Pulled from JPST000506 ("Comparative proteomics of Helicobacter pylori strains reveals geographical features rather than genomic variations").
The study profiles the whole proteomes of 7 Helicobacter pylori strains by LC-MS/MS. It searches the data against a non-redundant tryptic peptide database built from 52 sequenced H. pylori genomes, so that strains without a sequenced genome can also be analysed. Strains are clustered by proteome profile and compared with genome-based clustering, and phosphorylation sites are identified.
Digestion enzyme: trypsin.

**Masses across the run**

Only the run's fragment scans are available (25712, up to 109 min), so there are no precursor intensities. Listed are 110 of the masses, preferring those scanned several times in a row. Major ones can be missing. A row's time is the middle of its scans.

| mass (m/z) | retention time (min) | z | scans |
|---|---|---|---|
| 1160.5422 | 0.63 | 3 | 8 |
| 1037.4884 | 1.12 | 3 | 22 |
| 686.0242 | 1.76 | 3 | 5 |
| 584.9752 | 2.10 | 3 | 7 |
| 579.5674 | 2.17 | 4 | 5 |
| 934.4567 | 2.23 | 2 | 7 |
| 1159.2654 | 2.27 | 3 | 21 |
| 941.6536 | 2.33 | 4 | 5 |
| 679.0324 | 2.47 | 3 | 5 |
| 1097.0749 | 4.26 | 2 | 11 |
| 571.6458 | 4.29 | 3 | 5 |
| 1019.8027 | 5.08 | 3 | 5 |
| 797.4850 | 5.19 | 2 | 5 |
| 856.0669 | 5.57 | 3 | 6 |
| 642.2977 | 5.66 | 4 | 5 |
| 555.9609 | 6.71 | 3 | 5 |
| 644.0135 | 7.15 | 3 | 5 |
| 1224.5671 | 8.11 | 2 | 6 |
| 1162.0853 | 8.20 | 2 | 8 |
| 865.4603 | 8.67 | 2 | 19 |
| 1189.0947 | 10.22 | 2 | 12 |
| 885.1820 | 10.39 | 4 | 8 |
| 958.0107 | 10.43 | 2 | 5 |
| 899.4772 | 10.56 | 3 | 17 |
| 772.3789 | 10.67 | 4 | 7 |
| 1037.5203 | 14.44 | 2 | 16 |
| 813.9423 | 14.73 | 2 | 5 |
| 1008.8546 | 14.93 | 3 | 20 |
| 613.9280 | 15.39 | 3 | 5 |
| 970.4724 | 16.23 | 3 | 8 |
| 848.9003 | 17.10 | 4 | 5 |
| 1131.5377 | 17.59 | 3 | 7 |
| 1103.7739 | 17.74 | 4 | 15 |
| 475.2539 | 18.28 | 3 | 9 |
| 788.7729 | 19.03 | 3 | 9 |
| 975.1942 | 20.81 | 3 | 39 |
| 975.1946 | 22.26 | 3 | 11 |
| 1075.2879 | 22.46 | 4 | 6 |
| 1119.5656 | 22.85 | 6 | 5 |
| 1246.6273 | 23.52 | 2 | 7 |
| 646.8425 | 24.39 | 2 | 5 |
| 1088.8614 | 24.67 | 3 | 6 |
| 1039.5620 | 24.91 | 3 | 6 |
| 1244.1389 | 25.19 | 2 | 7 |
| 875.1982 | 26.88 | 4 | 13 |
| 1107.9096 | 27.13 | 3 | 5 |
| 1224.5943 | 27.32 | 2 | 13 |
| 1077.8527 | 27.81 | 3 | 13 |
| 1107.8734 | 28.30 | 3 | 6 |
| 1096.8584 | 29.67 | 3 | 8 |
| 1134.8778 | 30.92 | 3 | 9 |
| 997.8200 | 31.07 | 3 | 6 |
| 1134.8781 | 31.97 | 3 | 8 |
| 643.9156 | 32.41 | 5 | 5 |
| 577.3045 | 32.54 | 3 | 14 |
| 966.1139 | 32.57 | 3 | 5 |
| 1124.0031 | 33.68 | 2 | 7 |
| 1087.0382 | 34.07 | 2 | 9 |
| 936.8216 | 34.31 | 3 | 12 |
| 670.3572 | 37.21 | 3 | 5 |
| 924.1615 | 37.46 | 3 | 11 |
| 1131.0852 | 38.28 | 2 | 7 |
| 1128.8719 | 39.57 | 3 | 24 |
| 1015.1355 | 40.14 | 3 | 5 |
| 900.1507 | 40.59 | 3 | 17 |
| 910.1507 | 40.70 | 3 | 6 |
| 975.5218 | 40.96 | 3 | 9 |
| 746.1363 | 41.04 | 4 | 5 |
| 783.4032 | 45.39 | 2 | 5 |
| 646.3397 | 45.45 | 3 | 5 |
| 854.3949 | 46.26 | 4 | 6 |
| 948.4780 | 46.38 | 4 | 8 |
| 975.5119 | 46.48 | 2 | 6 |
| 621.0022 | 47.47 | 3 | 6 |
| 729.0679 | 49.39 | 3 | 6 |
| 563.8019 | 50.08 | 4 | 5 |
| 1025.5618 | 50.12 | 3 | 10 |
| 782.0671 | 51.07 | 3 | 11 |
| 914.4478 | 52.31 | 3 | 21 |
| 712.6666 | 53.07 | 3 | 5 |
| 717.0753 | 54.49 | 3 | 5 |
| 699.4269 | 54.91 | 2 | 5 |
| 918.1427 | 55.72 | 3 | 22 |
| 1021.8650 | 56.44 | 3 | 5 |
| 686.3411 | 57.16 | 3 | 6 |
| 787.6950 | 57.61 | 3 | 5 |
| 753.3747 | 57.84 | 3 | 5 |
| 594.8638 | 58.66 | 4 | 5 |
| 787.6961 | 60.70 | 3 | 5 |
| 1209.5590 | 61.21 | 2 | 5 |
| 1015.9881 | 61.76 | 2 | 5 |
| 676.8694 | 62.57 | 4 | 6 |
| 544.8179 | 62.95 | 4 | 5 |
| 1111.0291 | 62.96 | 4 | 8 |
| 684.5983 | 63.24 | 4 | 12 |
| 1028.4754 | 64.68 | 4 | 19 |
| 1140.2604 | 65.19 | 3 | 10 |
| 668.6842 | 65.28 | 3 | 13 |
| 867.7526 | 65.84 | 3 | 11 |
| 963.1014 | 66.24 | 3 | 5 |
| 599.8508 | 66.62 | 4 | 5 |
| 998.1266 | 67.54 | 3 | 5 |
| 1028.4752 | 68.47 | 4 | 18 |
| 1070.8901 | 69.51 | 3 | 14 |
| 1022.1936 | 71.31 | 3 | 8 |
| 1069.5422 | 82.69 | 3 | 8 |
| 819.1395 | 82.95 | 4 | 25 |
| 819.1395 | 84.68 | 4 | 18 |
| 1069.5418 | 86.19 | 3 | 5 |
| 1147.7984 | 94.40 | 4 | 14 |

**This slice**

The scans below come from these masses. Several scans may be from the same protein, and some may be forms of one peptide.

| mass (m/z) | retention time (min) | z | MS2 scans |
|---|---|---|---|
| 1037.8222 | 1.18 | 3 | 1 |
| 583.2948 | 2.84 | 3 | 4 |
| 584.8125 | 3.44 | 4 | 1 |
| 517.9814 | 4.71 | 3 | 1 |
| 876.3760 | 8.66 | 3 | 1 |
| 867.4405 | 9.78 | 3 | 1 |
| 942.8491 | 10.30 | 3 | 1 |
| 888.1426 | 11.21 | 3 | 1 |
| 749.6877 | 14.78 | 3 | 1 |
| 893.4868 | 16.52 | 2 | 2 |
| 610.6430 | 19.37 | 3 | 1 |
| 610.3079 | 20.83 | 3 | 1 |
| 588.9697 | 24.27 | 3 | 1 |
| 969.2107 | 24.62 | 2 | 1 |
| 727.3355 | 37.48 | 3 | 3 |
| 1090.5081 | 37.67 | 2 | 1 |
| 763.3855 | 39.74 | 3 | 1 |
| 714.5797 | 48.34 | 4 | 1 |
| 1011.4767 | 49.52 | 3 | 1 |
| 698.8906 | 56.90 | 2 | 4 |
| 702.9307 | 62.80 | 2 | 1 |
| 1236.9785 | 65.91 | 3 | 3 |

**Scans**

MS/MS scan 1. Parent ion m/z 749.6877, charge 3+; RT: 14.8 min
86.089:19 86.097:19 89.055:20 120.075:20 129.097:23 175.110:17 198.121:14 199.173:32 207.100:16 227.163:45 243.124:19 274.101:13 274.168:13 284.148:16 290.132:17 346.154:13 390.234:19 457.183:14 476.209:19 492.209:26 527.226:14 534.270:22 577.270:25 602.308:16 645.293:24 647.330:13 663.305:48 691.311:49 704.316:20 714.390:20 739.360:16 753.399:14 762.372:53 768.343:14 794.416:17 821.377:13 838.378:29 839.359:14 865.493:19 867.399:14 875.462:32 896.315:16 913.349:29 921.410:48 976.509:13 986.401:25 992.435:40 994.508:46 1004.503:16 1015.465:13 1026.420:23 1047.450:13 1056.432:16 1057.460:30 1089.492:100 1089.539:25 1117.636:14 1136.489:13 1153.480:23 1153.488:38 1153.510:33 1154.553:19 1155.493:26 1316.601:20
Candidates, best first:
  IIYLGSFAEVPAM(+15.99)FNTWDR selected as M+1 (good, 90%)
From: ABC transporter substrate-binding protein (HG562_07875, A0AAE7TS00)
Peak annotations: y9-64 at 1089.492; y5 at 691.311; y7-64 at 921.410; b9 at 994.508; y8-64 at 992.435; y9 at 1153.510; a2 at 199.173; y6 at 838.378; y4 at 577.270; b3 at 390.234; imm L/I at 86.097; y3 at 476.209; b8 at 865.493; y2 at 290.132; b7 at 794.416; y8 at 1056.432; y9-17 at 1136.489; y5(2+) at 346.154; y6-17 at 821.377; b9-18 at 976.509

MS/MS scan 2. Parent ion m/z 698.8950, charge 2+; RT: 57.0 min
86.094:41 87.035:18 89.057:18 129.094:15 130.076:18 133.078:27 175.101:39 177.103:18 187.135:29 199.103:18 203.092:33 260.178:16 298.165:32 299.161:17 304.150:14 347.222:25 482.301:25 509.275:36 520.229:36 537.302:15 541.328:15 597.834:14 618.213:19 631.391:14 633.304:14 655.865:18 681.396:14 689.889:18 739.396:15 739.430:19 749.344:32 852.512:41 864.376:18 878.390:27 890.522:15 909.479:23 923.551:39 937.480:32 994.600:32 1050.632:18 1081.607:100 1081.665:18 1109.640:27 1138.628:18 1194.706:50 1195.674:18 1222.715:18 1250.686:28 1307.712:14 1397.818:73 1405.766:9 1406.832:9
Candidates, best first: unidentified

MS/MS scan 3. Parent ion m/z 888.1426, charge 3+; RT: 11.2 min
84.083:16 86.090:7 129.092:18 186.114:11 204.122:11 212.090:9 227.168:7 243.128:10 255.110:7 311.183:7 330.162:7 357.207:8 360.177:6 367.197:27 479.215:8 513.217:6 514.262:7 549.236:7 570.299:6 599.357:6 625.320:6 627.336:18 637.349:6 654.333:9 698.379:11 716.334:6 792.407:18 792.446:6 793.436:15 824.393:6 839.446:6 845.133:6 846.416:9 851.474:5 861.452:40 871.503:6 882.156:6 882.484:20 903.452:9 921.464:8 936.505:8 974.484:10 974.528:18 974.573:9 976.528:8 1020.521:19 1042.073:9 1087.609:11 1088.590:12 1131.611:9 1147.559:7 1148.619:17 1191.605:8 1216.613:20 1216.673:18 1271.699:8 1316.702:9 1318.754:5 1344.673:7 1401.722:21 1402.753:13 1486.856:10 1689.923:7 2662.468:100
Candidates, best first:
  EDRLLAYLLEQGIKVEPNLTYGK (firm, 99%)
From: Lysine--tRNA ligase (lysS, P56126)
Peak annotations: b7 at 861.452; y3 at 367.197; b12 at 1401.722; parent-17(3+) at 882.484; y9 at 1020.521; y7 at 792.407; b10 at 1216.673; b8 at 974.528; b5 at 627.336; y10 at 1148.619; imm K-17 at 84.083; b9 at 1087.609; b6 at 698.379; y8-18 at 903.452; y20(2+) at 1131.611; a11 at 1316.702; internal KVE at 357.207; y8 at 921.464; b4 at 514.262; b11 at 1344.673; a5 at 599.357; y22(3+) at 845.133; b15(2+) at 871.503; parent-18(3+) at 882.156; y12 at 1318.754

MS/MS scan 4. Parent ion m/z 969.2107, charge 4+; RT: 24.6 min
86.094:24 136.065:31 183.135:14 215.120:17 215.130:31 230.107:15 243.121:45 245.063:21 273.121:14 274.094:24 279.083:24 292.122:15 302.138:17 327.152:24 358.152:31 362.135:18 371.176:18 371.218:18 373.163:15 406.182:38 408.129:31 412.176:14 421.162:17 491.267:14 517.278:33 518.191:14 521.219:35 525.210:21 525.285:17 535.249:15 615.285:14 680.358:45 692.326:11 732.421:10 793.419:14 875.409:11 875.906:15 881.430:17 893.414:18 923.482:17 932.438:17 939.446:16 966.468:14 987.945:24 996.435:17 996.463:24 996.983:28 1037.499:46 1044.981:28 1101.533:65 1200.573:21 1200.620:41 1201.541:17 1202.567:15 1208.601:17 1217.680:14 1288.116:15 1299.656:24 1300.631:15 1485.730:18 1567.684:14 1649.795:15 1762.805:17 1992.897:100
Candidates, best first:
  IEYLNTLSHHYYNLDDPIVSDAVYDELYQELK selected as M+1 (good, 85%)
From: a variant or close relative of DNA ligase (ligA, O25336)
Peak annotations: b18(2+) at 1101.533; y8 at 1037.499; y5 at 680.358; b3 at 406.182; internal YDEL at 521.219; y4 at 517.278; a2 at 215.130; b17(2+) at 1044.981; y10 at 1299.656; imm L/I at 86.094; b16-17(2+) at 987.945; b16(2+) at 996.463; y9 at 1200.573; internal SHHY at 525.210; y3-18 at 371.218; y12 at 1485.730; internal VSD at 302.138; b14(2+) at 881.430; y16-18(2+) at 932.438; b10 at 1208.601; y6 at 793.419

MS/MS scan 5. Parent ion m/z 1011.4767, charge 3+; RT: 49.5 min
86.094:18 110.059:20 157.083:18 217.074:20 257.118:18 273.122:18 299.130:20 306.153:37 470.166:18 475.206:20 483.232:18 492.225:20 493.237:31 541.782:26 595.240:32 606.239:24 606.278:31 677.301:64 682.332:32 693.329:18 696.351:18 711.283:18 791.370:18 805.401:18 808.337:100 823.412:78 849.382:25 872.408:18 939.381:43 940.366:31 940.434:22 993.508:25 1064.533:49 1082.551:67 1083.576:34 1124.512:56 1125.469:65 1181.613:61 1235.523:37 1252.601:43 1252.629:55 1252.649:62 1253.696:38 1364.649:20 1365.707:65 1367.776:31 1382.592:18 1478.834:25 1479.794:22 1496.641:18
Candidates, best first:
  GVELSSHLTSAVALIGDEQNAMMANWMR selected as M+1 (good, 90%)
From: Chaperone protein HtpG (htpG, P56116)
Peak annotations: y6 at 808.337; b8 at 823.412; b11 at 1082.551; b14 at 1365.707; y5 at 677.301; b13 at 1252.649; b12 at 1181.613; y9 at 1124.512; b11-18 at 1064.533; y7 at 939.381; y10-17 at 1235.523; y2 at 306.153; y4 at 606.278; b11(2+) at 541.782; b10-18 at 993.508; b15 at 1478.834; y3-17 at 475.206; y3 at 492.225; y25-18(2+) at 1364.649; imm L/I at 86.094; b8-18 at 805.401; y12 at 1496.641

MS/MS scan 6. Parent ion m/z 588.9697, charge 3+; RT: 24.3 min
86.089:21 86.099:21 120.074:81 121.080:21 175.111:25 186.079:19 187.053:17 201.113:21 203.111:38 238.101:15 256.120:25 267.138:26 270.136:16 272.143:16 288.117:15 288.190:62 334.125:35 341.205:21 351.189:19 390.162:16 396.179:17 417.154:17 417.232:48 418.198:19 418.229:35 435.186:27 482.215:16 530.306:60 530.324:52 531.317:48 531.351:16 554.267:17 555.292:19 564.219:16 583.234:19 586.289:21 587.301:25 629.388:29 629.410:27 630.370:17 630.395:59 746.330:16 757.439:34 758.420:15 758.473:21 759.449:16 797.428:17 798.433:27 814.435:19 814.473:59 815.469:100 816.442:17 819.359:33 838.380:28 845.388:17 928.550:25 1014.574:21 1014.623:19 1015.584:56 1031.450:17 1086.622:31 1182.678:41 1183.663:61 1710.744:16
Candidates, best first:
  ADFFTPASLGQ(+0.98)VLEIR (fair, 80%)
  ADFFTPASLGQVLEIR selected as M+1 (speculative, 10%)
The 1 Da shift has two readings: isotope or deamidation.
From: Acyl-CoA thioesterase YbgC (ybgC, P94842)
Peak annotations under the best match: y7 at 815.469; y11 at 1183.663; y9 at 1015.584; y4 at 530.324; y3 at 417.232; b8-18 at 819.359; y10 at 1086.622; y5 at 629.388; y7-17 at 798.433; y8 at 928.550; imm L/I at 86.099; y7-18 at 797.428; y6 at 758.420

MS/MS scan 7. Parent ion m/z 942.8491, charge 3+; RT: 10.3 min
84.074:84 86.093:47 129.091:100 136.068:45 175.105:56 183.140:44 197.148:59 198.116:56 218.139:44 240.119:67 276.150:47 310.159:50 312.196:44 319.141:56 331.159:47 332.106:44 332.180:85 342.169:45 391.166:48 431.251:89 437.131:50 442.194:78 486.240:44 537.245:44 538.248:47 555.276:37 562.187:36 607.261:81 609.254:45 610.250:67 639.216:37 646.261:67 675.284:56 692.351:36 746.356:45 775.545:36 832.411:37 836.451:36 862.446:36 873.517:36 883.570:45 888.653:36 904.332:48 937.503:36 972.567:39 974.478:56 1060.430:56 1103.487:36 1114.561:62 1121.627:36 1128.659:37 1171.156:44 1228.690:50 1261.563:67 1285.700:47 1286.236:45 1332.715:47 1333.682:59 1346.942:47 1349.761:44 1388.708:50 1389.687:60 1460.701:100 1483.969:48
Candidates, best first:
  KEIDSFYQAFNHPLRPLLLIVGGAK (good, 90%)
From: Phosphoglycerate kinase (pgk, Q9ZJP1)
Peak annotations: y5 at 431.251; y4 at 332.180; b7(2+) at 442.194; y22(2+) at 1228.690; y14 at 1483.969; imm L/I at 86.093; y13 at 1346.942; y9 at 883.570; b4 at 486.240; y21(2+) at 1171.156; y24(2+) at 1349.761; y18(2+) at 972.567; b5-18 at 555.276

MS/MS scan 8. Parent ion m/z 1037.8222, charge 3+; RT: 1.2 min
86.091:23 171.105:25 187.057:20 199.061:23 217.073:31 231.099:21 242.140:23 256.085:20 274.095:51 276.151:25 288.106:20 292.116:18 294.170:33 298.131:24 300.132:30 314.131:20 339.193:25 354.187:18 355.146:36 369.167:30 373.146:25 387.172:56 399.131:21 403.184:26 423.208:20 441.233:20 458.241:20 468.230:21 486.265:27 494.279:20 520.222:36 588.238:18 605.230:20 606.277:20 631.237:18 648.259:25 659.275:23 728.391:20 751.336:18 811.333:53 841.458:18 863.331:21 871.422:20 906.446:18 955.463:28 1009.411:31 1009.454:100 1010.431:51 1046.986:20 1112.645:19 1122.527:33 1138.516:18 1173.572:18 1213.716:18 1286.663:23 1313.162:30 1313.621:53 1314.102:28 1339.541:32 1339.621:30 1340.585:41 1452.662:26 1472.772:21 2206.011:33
Candidates, best first:
  IGESVFTTAIQIC(+57.02)THLGC(+57.02)IPTYQDEEK selected as M+1 (fair, 70%)
  IGESVFTTAIQ(+0.98)IC(+57.02)THLGC(+57.02)IPTYQDEEK (speculative, 15%)
The 1 Da shift has two readings: isotope or deamidation.
From: Ubiquinol-cytochrome c reductase iron-sulfur subunit (BB413_04520, A0A0B2EAA5)
Peak annotations under the best match: y8 at 1009.454; b4 at 387.172; y6 at 811.333; y4 at 520.222; y9 at 1122.527; b4-18 at 369.167; y11 at 1339.621; y22(2+) at 1313.162; b5 at 486.265; y12 at 1452.662; y2 at 276.151; y5 at 648.259; b5-18 at 468.230; y5-17 at 631.237; b9 at 906.446; y19(2+) at 1138.516

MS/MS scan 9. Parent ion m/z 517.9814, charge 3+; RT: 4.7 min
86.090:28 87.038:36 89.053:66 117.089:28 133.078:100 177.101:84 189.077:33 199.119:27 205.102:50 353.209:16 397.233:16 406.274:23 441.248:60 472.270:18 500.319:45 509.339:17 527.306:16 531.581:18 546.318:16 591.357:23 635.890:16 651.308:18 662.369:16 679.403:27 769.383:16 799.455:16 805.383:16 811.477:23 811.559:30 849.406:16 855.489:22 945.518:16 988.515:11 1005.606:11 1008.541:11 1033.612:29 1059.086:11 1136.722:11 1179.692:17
Candidates, best first: no confident match

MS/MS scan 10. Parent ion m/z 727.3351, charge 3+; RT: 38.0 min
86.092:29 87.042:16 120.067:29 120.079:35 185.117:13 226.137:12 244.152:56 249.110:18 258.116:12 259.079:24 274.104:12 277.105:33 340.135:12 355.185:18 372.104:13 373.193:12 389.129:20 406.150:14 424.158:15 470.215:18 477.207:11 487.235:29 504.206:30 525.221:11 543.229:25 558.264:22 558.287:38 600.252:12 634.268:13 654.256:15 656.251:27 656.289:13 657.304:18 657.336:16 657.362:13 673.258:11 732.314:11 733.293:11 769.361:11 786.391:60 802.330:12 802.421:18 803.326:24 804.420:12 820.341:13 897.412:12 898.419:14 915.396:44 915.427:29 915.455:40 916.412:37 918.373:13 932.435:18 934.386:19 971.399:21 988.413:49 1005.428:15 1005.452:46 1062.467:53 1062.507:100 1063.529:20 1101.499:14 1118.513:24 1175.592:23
Candidates, best first:
  WSDLGNFNALFEEVANEPK (firm, 99%)
From: mannose-1-phosphate guanylyltransferase (F7218_03420, A0A7K1NZY4)
Peak annotations: y9 at 1062.507; y7 at 786.391; b9-17 at 988.413; b9 at 1005.452; y8 at 915.455; y5 at 558.287; b8-18 at 916.412; imm F at 120.079; y4 at 487.235; b6-17 at 656.251; b7-17 at 803.326; b10 at 1118.513; y10 at 1175.592; b8 at 934.386; y14-18(2+) at 802.421; y4-17 at 470.215; y3-18 at 355.185; y8-17 at 898.419; b10-17 at 1101.499; y6 at 657.362; b7 at 820.341; b7-18 at 802.330; y8-18 at 897.412; y7-17 at 769.361

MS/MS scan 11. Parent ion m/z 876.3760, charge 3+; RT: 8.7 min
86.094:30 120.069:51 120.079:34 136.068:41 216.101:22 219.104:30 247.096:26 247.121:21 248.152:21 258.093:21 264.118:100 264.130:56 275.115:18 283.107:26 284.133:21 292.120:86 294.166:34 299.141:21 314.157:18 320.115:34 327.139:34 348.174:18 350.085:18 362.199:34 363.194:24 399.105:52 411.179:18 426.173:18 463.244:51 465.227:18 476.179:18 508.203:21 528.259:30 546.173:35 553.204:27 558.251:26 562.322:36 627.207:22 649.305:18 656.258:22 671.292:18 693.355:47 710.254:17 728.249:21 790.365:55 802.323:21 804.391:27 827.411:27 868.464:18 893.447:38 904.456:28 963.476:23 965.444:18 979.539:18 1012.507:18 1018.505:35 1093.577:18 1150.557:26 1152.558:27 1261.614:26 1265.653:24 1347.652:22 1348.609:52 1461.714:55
Candidates, best first: not identified

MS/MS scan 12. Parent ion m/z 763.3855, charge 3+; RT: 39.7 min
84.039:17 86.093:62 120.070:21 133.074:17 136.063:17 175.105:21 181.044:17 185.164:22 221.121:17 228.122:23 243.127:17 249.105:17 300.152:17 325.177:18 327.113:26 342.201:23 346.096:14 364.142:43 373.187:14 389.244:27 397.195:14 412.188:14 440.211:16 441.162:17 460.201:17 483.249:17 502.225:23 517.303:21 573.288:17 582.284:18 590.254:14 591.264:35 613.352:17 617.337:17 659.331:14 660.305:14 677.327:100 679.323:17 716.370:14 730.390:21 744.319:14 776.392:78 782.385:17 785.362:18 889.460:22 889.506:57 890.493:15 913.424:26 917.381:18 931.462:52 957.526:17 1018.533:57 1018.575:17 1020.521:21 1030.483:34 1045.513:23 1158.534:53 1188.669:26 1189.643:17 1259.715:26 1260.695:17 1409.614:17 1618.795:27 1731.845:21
Candidates, best first:
  TFDLNPNNIAGLELVC(+57.02)QTLR (firm, 99%)
From: a variant or close relative of 1-deoxy-D-xylulose-5-phosphate synthase (dxs, O25121)
Peak annotations: y5 at 677.327; y6 at 776.392; imm L/I at 86.093; y8 at 1018.533; y7 at 889.506; b3 at 364.142; b5 at 591.264; y3 at 389.244; y10 at 1188.669; y11 at 1259.715; internal ELV at 342.201; internal ELVC(+57.02) at 502.225; y4 at 517.303; y18(2+) at 1020.521; b7-17 at 785.362; internal LNP at 325.177; internal GLE at 300.152; a2 at 221.121; b5-18 at 573.288; internal DLNP at 440.211; internal LVC(+57.02) at 373.187; y5-18 at 659.331; y5-17 at 660.305

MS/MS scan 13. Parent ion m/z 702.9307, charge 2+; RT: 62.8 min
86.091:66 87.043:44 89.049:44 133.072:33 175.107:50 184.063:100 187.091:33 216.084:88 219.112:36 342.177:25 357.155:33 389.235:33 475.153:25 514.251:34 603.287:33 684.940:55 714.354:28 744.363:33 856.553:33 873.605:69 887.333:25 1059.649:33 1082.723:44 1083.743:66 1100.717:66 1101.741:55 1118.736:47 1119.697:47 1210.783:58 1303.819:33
Candidates, best first: no reliable match

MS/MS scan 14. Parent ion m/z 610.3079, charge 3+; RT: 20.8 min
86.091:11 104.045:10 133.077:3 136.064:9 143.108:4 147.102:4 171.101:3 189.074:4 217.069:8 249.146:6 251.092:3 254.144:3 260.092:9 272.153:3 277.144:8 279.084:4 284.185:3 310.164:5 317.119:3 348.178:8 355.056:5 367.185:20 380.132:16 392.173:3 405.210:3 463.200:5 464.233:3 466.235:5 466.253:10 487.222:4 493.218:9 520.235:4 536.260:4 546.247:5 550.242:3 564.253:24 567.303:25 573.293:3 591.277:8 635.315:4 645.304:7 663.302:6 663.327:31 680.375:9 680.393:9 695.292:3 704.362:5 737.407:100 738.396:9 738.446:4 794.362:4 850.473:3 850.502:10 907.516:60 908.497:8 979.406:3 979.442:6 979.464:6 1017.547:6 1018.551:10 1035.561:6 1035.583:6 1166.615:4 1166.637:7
Candidates, best first:
  TDYLAVMQGLGLTVGYK (firm, 99%)
From: Outer membrane protein (F7218_06630, A0A7K1P1F7)
Peak annotations: y7 at 737.407; y9 at 907.516; b6 at 663.327; y5 at 567.303; b5 at 564.253; y3 at 367.185; b3 at 380.132; y10-17 at 1018.551; y4 at 466.253; y8 at 850.502; b4 at 493.218; y6 at 680.393; b6-18 at 645.304; y10 at 1035.583; b9 at 979.464; y10-18 at 1017.547; b5-18 at 546.247; y2 at 310.164; y11 at 1166.615; b7 at 794.362; a5 at 536.260; internal GLT at 272.153; internal MQG at 317.119; internal DYL at 392.173; internal GLT-18 at 254.144

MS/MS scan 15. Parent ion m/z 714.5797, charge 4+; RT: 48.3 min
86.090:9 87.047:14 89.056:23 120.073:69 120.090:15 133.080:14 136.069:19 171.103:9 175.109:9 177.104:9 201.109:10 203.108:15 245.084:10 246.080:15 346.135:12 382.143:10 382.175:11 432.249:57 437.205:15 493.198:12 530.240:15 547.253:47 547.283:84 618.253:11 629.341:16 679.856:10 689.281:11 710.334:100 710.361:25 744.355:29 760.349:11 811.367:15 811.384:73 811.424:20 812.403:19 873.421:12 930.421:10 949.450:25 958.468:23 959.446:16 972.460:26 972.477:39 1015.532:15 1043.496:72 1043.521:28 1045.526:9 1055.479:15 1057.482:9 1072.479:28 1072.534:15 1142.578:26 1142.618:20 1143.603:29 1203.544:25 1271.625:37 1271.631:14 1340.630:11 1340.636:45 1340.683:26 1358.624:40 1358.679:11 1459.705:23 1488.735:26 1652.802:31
Candidates, best first:
  VAIAHHLDDAVESFFMNFTYN(+0.98)GSLR (firm, 98%)
From: tRNA 2-thiocytidine(32) synthetase TtcA (RGC53_07425, A0A0B2EHT0)
Peak annotations: y6 at 710.334; y5 at 547.283; y7 at 811.384; y4 at 432.249; b13-18 at 1340.636; b9 at 972.477; b15 at 1652.802; b14-18(2+) at 744.355; y9 at 1072.479; b10 at 1043.521; b11 at 1142.578; y10 at 1203.544; b17(2+) at 949.450; y8 at 958.468; b6 at 629.341; a10 at 1015.532; y5-17 at 530.240; y9-17 at 1055.479; b12 at 1271.631; b13 at 1358.679; internal SFF at 382.175; b13(2+) at 679.856; y18(2+) at 1057.482

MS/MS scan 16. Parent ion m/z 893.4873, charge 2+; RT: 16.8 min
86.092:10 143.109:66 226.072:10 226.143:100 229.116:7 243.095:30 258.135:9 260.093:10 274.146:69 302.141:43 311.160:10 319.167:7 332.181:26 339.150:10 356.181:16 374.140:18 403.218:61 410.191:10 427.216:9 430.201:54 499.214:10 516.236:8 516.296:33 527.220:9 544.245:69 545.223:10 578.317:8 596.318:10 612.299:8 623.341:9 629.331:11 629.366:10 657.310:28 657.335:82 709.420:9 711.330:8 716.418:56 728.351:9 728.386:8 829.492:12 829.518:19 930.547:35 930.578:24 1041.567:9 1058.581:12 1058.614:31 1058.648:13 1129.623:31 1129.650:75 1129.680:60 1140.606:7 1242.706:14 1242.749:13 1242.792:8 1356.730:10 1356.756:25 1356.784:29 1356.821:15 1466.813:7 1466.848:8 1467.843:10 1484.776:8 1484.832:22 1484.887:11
Candidates, best first:
  (+57.02)-IMQNIAQTISLIAGQK (tentative, 45%)
  IM(+57.02)QNIAQTISLIAGQK (speculative, 25%)
Same sequence; the site is what is uncertain.
From: Large ribosomal subunit protein uL5 (rplE, P56033), if the peptide is right
Peak annotations under the best match: b5 at 657.335; y11 at 1129.650; a2 at 274.146; b4 at 544.245; y4 at 403.218; y7 at 716.418; b3 at 430.201; b2 at 302.141; y9 at 930.547; y5 at 516.296; y10 at 1058.614; y13 at 1356.784; y3 at 332.181; y14 at 1484.832; y8 at 829.518; internal MQN at 374.140; y12 at 1242.749; a5 at 629.331; y6 at 629.366; y14-17 at 1467.843; y10-17 at 1041.567; b4-17 at 527.220; y2-17 at 258.135; b6 at 728.386; b6-17 at 711.330; y14-18 at 1466.848; b10-17 at 1140.606

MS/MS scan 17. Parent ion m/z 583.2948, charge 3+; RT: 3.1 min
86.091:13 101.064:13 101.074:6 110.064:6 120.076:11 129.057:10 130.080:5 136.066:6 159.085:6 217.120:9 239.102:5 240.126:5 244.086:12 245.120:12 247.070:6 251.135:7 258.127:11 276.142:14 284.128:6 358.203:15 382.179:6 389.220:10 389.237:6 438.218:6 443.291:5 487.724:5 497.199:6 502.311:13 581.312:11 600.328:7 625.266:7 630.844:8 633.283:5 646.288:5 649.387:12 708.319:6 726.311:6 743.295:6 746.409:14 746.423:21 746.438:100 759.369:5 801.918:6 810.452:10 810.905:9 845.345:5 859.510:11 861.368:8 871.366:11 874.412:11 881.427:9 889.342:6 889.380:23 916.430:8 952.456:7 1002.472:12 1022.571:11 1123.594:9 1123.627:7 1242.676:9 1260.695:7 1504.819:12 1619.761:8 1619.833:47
Candidates, best first:
  GADMIHTYLPFLLEK (firm, 99%)
From: Glycosyltransferase family 4 protein (RGC53_07540, A0AAW8XEE8)
Peak annotations: y6 at 746.438; y13 at 1619.833; b8 at 889.380; internal LPF at 358.203; y2 at 276.142; y4 at 502.311; y5 at 649.387; b3 at 244.086; b9 at 1002.472; y12 at 1504.819; y7 at 859.510; b8-18 at 871.366; y8 at 1022.571; y13(2+) at 810.452; y10-18 at 1242.676; y10(2+) at 630.844; internal PFLLE at 600.328; b6 at 625.266; y10 at 1260.695; y9 at 1123.627; b7-18 at 708.319; y13-17(2+) at 801.918; y3 at 389.237; b7 at 726.311; a2 at 101.074; internal DM at 247.070; y1-17 at 130.080

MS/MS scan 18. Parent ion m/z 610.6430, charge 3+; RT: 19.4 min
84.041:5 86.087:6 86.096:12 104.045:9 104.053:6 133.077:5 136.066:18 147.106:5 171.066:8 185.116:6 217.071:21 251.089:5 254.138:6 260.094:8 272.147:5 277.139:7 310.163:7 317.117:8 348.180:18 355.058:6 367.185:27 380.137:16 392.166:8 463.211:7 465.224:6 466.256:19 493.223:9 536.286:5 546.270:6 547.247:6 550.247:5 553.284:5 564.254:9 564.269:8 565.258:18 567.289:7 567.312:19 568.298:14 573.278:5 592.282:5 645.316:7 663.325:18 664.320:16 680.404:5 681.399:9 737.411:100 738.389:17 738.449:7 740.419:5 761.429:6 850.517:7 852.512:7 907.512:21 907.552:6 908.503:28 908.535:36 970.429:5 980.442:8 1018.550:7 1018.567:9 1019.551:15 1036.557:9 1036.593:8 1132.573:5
Relative to scan 14, the neutral mass is about 1.01 Da heavier. The peaks in common include that scan's y2, y3, y4, y5, y6, y7, y8 and y9.
Candidates, best first:
  TDYLAVMQ(+0.98)GLGLTVGYK (tentative, 50%)
  TDYLAVMQGLGLTVGYK selected as M+1 (tentative, 45%)
The 1 Da shift has two readings: isotope or deamidation.
From: Outer membrane protein (F7218_06630, A0A7K1P1F7)
Peak annotations under the best match: y7 at 737.411; y3 at 367.185; b2 at 217.071; y9 at 907.512; y4 at 466.256; y5 at 567.312; b6 at 663.325; b3 at 380.137; b6 iso1 at 664.320; y10-17 at 1019.551; imm L/I at 86.096; b4 at 493.223; y10 at 1036.557; b5 at 564.269; b9 at 980.442; y8 at 850.517; internal DYLA at 463.211; b6-18 at 645.316; y10-18 at 1018.550; y2 at 310.163; a4 at 465.224; imm M at 104.053; b5-18 at 546.270; y1 at 147.106; y6 at 680.404; b11-18 at 1132.573

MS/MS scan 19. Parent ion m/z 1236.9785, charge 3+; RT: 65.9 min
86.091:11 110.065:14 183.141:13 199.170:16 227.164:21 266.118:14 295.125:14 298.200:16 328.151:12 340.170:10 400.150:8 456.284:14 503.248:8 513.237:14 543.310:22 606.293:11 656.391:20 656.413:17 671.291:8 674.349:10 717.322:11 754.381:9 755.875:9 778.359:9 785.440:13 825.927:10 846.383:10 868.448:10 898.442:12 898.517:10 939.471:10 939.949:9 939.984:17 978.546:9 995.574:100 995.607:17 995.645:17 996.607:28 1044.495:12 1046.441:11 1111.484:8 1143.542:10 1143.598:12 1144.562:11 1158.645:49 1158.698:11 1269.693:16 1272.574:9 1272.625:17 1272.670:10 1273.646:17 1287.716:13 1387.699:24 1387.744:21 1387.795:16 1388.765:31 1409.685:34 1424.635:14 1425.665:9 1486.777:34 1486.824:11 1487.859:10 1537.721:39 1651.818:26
Candidates, best first:
  LLAEAFDHFVEHKLINPTFVTQYPIEISPLAR (firm, 99%)
From: a variant or close relative of Lysine--tRNA ligase (lysS, P56126)
Peak annotations: y9 at 995.574; y10 at 1158.645; b13 at 1537.721; b12 at 1409.685; y12 iso1 at 1388.765; y5 at 543.310; b2 at 227.164; y12 at 1387.744; b11 iso1 at 1273.646; y6 at 656.413; b16(2+) iso1 at 939.984; b11 at 1272.625; y11-17 at 1269.693; b3 at 298.200; a2 at 199.170; y4 at 456.284; internal HFVE at 513.237; y7 at 785.440; b9 at 1044.495; b10 at 1143.598; y13 at 1486.824; b16(2+) at 939.471; internal PTFVTQ at 674.349; b14(2+) at 825.927; y8 at 898.517; y9-17 at 978.546; internal FDH at 400.150; internal YPIE at 503.248

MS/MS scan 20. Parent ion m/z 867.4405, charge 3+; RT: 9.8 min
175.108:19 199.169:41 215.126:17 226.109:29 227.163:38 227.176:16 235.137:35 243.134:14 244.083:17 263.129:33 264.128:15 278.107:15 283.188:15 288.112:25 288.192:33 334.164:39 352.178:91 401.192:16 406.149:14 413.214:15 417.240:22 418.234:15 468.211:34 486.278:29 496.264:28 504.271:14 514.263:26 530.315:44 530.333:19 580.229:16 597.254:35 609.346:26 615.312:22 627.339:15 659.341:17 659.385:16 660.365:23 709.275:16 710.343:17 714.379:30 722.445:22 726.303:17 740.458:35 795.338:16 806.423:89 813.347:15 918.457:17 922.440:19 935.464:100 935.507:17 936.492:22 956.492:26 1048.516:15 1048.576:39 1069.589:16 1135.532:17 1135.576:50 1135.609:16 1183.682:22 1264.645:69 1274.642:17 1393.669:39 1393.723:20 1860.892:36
Candidates, best first: unknown

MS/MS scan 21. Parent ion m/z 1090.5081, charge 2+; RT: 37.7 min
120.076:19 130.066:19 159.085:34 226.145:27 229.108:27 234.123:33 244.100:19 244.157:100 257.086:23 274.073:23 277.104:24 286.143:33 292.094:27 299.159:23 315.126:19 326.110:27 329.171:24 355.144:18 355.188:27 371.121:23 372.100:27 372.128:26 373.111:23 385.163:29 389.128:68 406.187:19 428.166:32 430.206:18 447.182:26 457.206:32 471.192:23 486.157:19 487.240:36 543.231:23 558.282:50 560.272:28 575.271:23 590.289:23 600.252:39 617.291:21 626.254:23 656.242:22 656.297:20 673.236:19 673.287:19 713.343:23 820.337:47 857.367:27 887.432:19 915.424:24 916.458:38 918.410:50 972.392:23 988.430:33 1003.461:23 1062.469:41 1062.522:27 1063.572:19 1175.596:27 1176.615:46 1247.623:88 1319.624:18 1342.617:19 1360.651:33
The same neutral mass as scan 10, at another charge and at about the same time. Shared peaks include that scan's b7, y4, y5, y9 and y10.
Candidates, best first:
  WSDLGNFNALFEEVANEPK (good, 90%)
From: mannose-1-phosphate guanylyltransferase (F7218_03420, A0A7K1NZY4)
Peak annotations: y2 at 244.157; b3 at 389.128; y5 at 558.282; b7 at 820.337; y4 at 487.240; a1 at 159.085; b9-17 at 988.430; y12 at 1360.651; y10 at 1175.596; y3-18 at 355.188; y9 at 1062.522; y8 at 915.424; b3-18 at 371.121; b6-17 at 656.242; imm F at 120.076; internal ANE at 315.126; b6 at 673.287; y16-18(2+) at 887.432; y12-18 at 1342.617

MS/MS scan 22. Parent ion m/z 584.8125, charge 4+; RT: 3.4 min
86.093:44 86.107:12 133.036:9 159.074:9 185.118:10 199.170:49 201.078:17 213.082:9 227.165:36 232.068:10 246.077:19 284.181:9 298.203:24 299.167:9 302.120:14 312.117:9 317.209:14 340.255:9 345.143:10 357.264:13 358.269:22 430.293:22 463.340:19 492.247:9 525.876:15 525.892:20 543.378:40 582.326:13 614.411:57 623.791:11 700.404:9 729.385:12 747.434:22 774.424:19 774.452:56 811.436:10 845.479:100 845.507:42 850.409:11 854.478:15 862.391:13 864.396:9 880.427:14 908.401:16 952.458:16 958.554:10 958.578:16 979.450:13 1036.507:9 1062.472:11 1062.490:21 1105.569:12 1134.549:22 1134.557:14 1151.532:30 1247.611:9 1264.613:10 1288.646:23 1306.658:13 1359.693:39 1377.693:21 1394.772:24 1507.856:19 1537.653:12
Candidates, best first:
  IIAETGAGQHGVATAIAC(+57.02)ALLGLK selected as M+1 (good, 85%)
From: a variant or close relative of Tryptophan synthase beta chain (trpB, P56142)
Peak annotations: y8 at 845.479; y6 at 614.411; y7 at 774.452; a2 at 199.170; imm L/I at 86.093; y5 at 543.378; b15-18 at 1359.693; b2 at 227.165; b3 at 298.203; b14-18 at 1288.646; y4 at 430.293; b15 at 1377.693; y9 at 958.578; y3 at 317.209; b12 at 1134.557; b14 at 1306.658

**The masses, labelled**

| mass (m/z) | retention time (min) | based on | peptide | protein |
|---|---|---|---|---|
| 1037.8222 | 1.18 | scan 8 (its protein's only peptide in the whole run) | IGESVFTTAIQIC(+57.02)THLGC(+57.02)IPTYQDEEK selected as M+1 (uncertain) | Ubiquinol-cytochrome c reductase iron-sulfur subunit (A0A0B2EAA5) (rests on one peptide) |
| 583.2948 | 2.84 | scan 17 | GADMIHTYLPFLLEK | Glycosyltransferase family 4 protein (A0AAW8XEE8) |
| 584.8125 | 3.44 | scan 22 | IIAETGAGQHGVATAIAC(+57.02)ALLGLK selected as M+1 | a variant or close relative of trpB |
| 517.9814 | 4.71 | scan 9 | unknown | - |
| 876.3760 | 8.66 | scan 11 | unknown | - |
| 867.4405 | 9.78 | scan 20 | unknown | - |
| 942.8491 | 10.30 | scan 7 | KEIDSFYQAFNHPLRPLLLIVGGAK | pgk |
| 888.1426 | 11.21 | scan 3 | EDRLLAYLLEQGIKVEPNLTYGK | lysS |
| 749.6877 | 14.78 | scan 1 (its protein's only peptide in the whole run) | IIYLGSFAEVPAM(+15.99)FNTWDR selected as M+1 | ABC transporter substrate-binding protein (A0AAE7TS00) (rests on one peptide) |
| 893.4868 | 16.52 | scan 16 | (+57.02)-IMQNIAQTISLIAGQK (only a guess) | rplE, if the peptide is right |
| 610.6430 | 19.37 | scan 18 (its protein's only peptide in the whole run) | TDYLAVMQ(+0.98)GLGLTVGYK (uncertain) | Outer membrane protein (A0A7K1P1F7) (rests on one peptide) |
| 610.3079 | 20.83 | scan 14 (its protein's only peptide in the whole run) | TDYLAVMQGLGLTVGYK | Outer membrane protein (A0A7K1P1F7) (rests on one peptide) |
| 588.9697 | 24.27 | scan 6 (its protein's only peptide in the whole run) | ADFFTPASLGQ(+0.98)VLEIR (uncertain) | ybgC (rests on one peptide) |
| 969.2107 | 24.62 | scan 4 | IEYLNTLSHHYYNLDDPIVSDAVYDELYQELK selected as M+1 | a variant or close relative of ligA |
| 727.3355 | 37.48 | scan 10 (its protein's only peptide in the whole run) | WSDLGNFNALFEEVANEPK | mannose-1-phosphate guanylyltransferase (A0A7K1NZY4) (rests on one peptide) |
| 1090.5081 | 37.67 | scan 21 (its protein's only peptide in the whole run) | WSDLGNFNALFEEVANEPK | mannose-1-phosphate guanylyltransferase (A0A7K1NZY4) (rests on one peptide) |
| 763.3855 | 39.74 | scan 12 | TFDLNPNNIAGLELVC(+57.02)QTLR | a variant or close relative of dxs |
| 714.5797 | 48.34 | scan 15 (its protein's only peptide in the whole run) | VAIAHHLDDAVESFFMNFTYN(+0.98)GSLR | tRNA 2-thiocytidine(32) synthetase TtcA (A0A0B2EHT0) (rests on one peptide) |
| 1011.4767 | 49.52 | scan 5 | GVELSSHLTSAVALIGDEQNAMMANWMR selected as M+1 | htpG |
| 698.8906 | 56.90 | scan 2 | unknown | - |
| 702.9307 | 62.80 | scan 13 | unknown | - |
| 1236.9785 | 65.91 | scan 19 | LLAEAFDHFVEHKLINPTFVTQYPIEISPLAR | a variant or close relative of lysS |

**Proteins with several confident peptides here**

- Scans 3 and 19: 2 peptides of Lysine--tRNA ligase (lysS, P56126) or of its close relatives.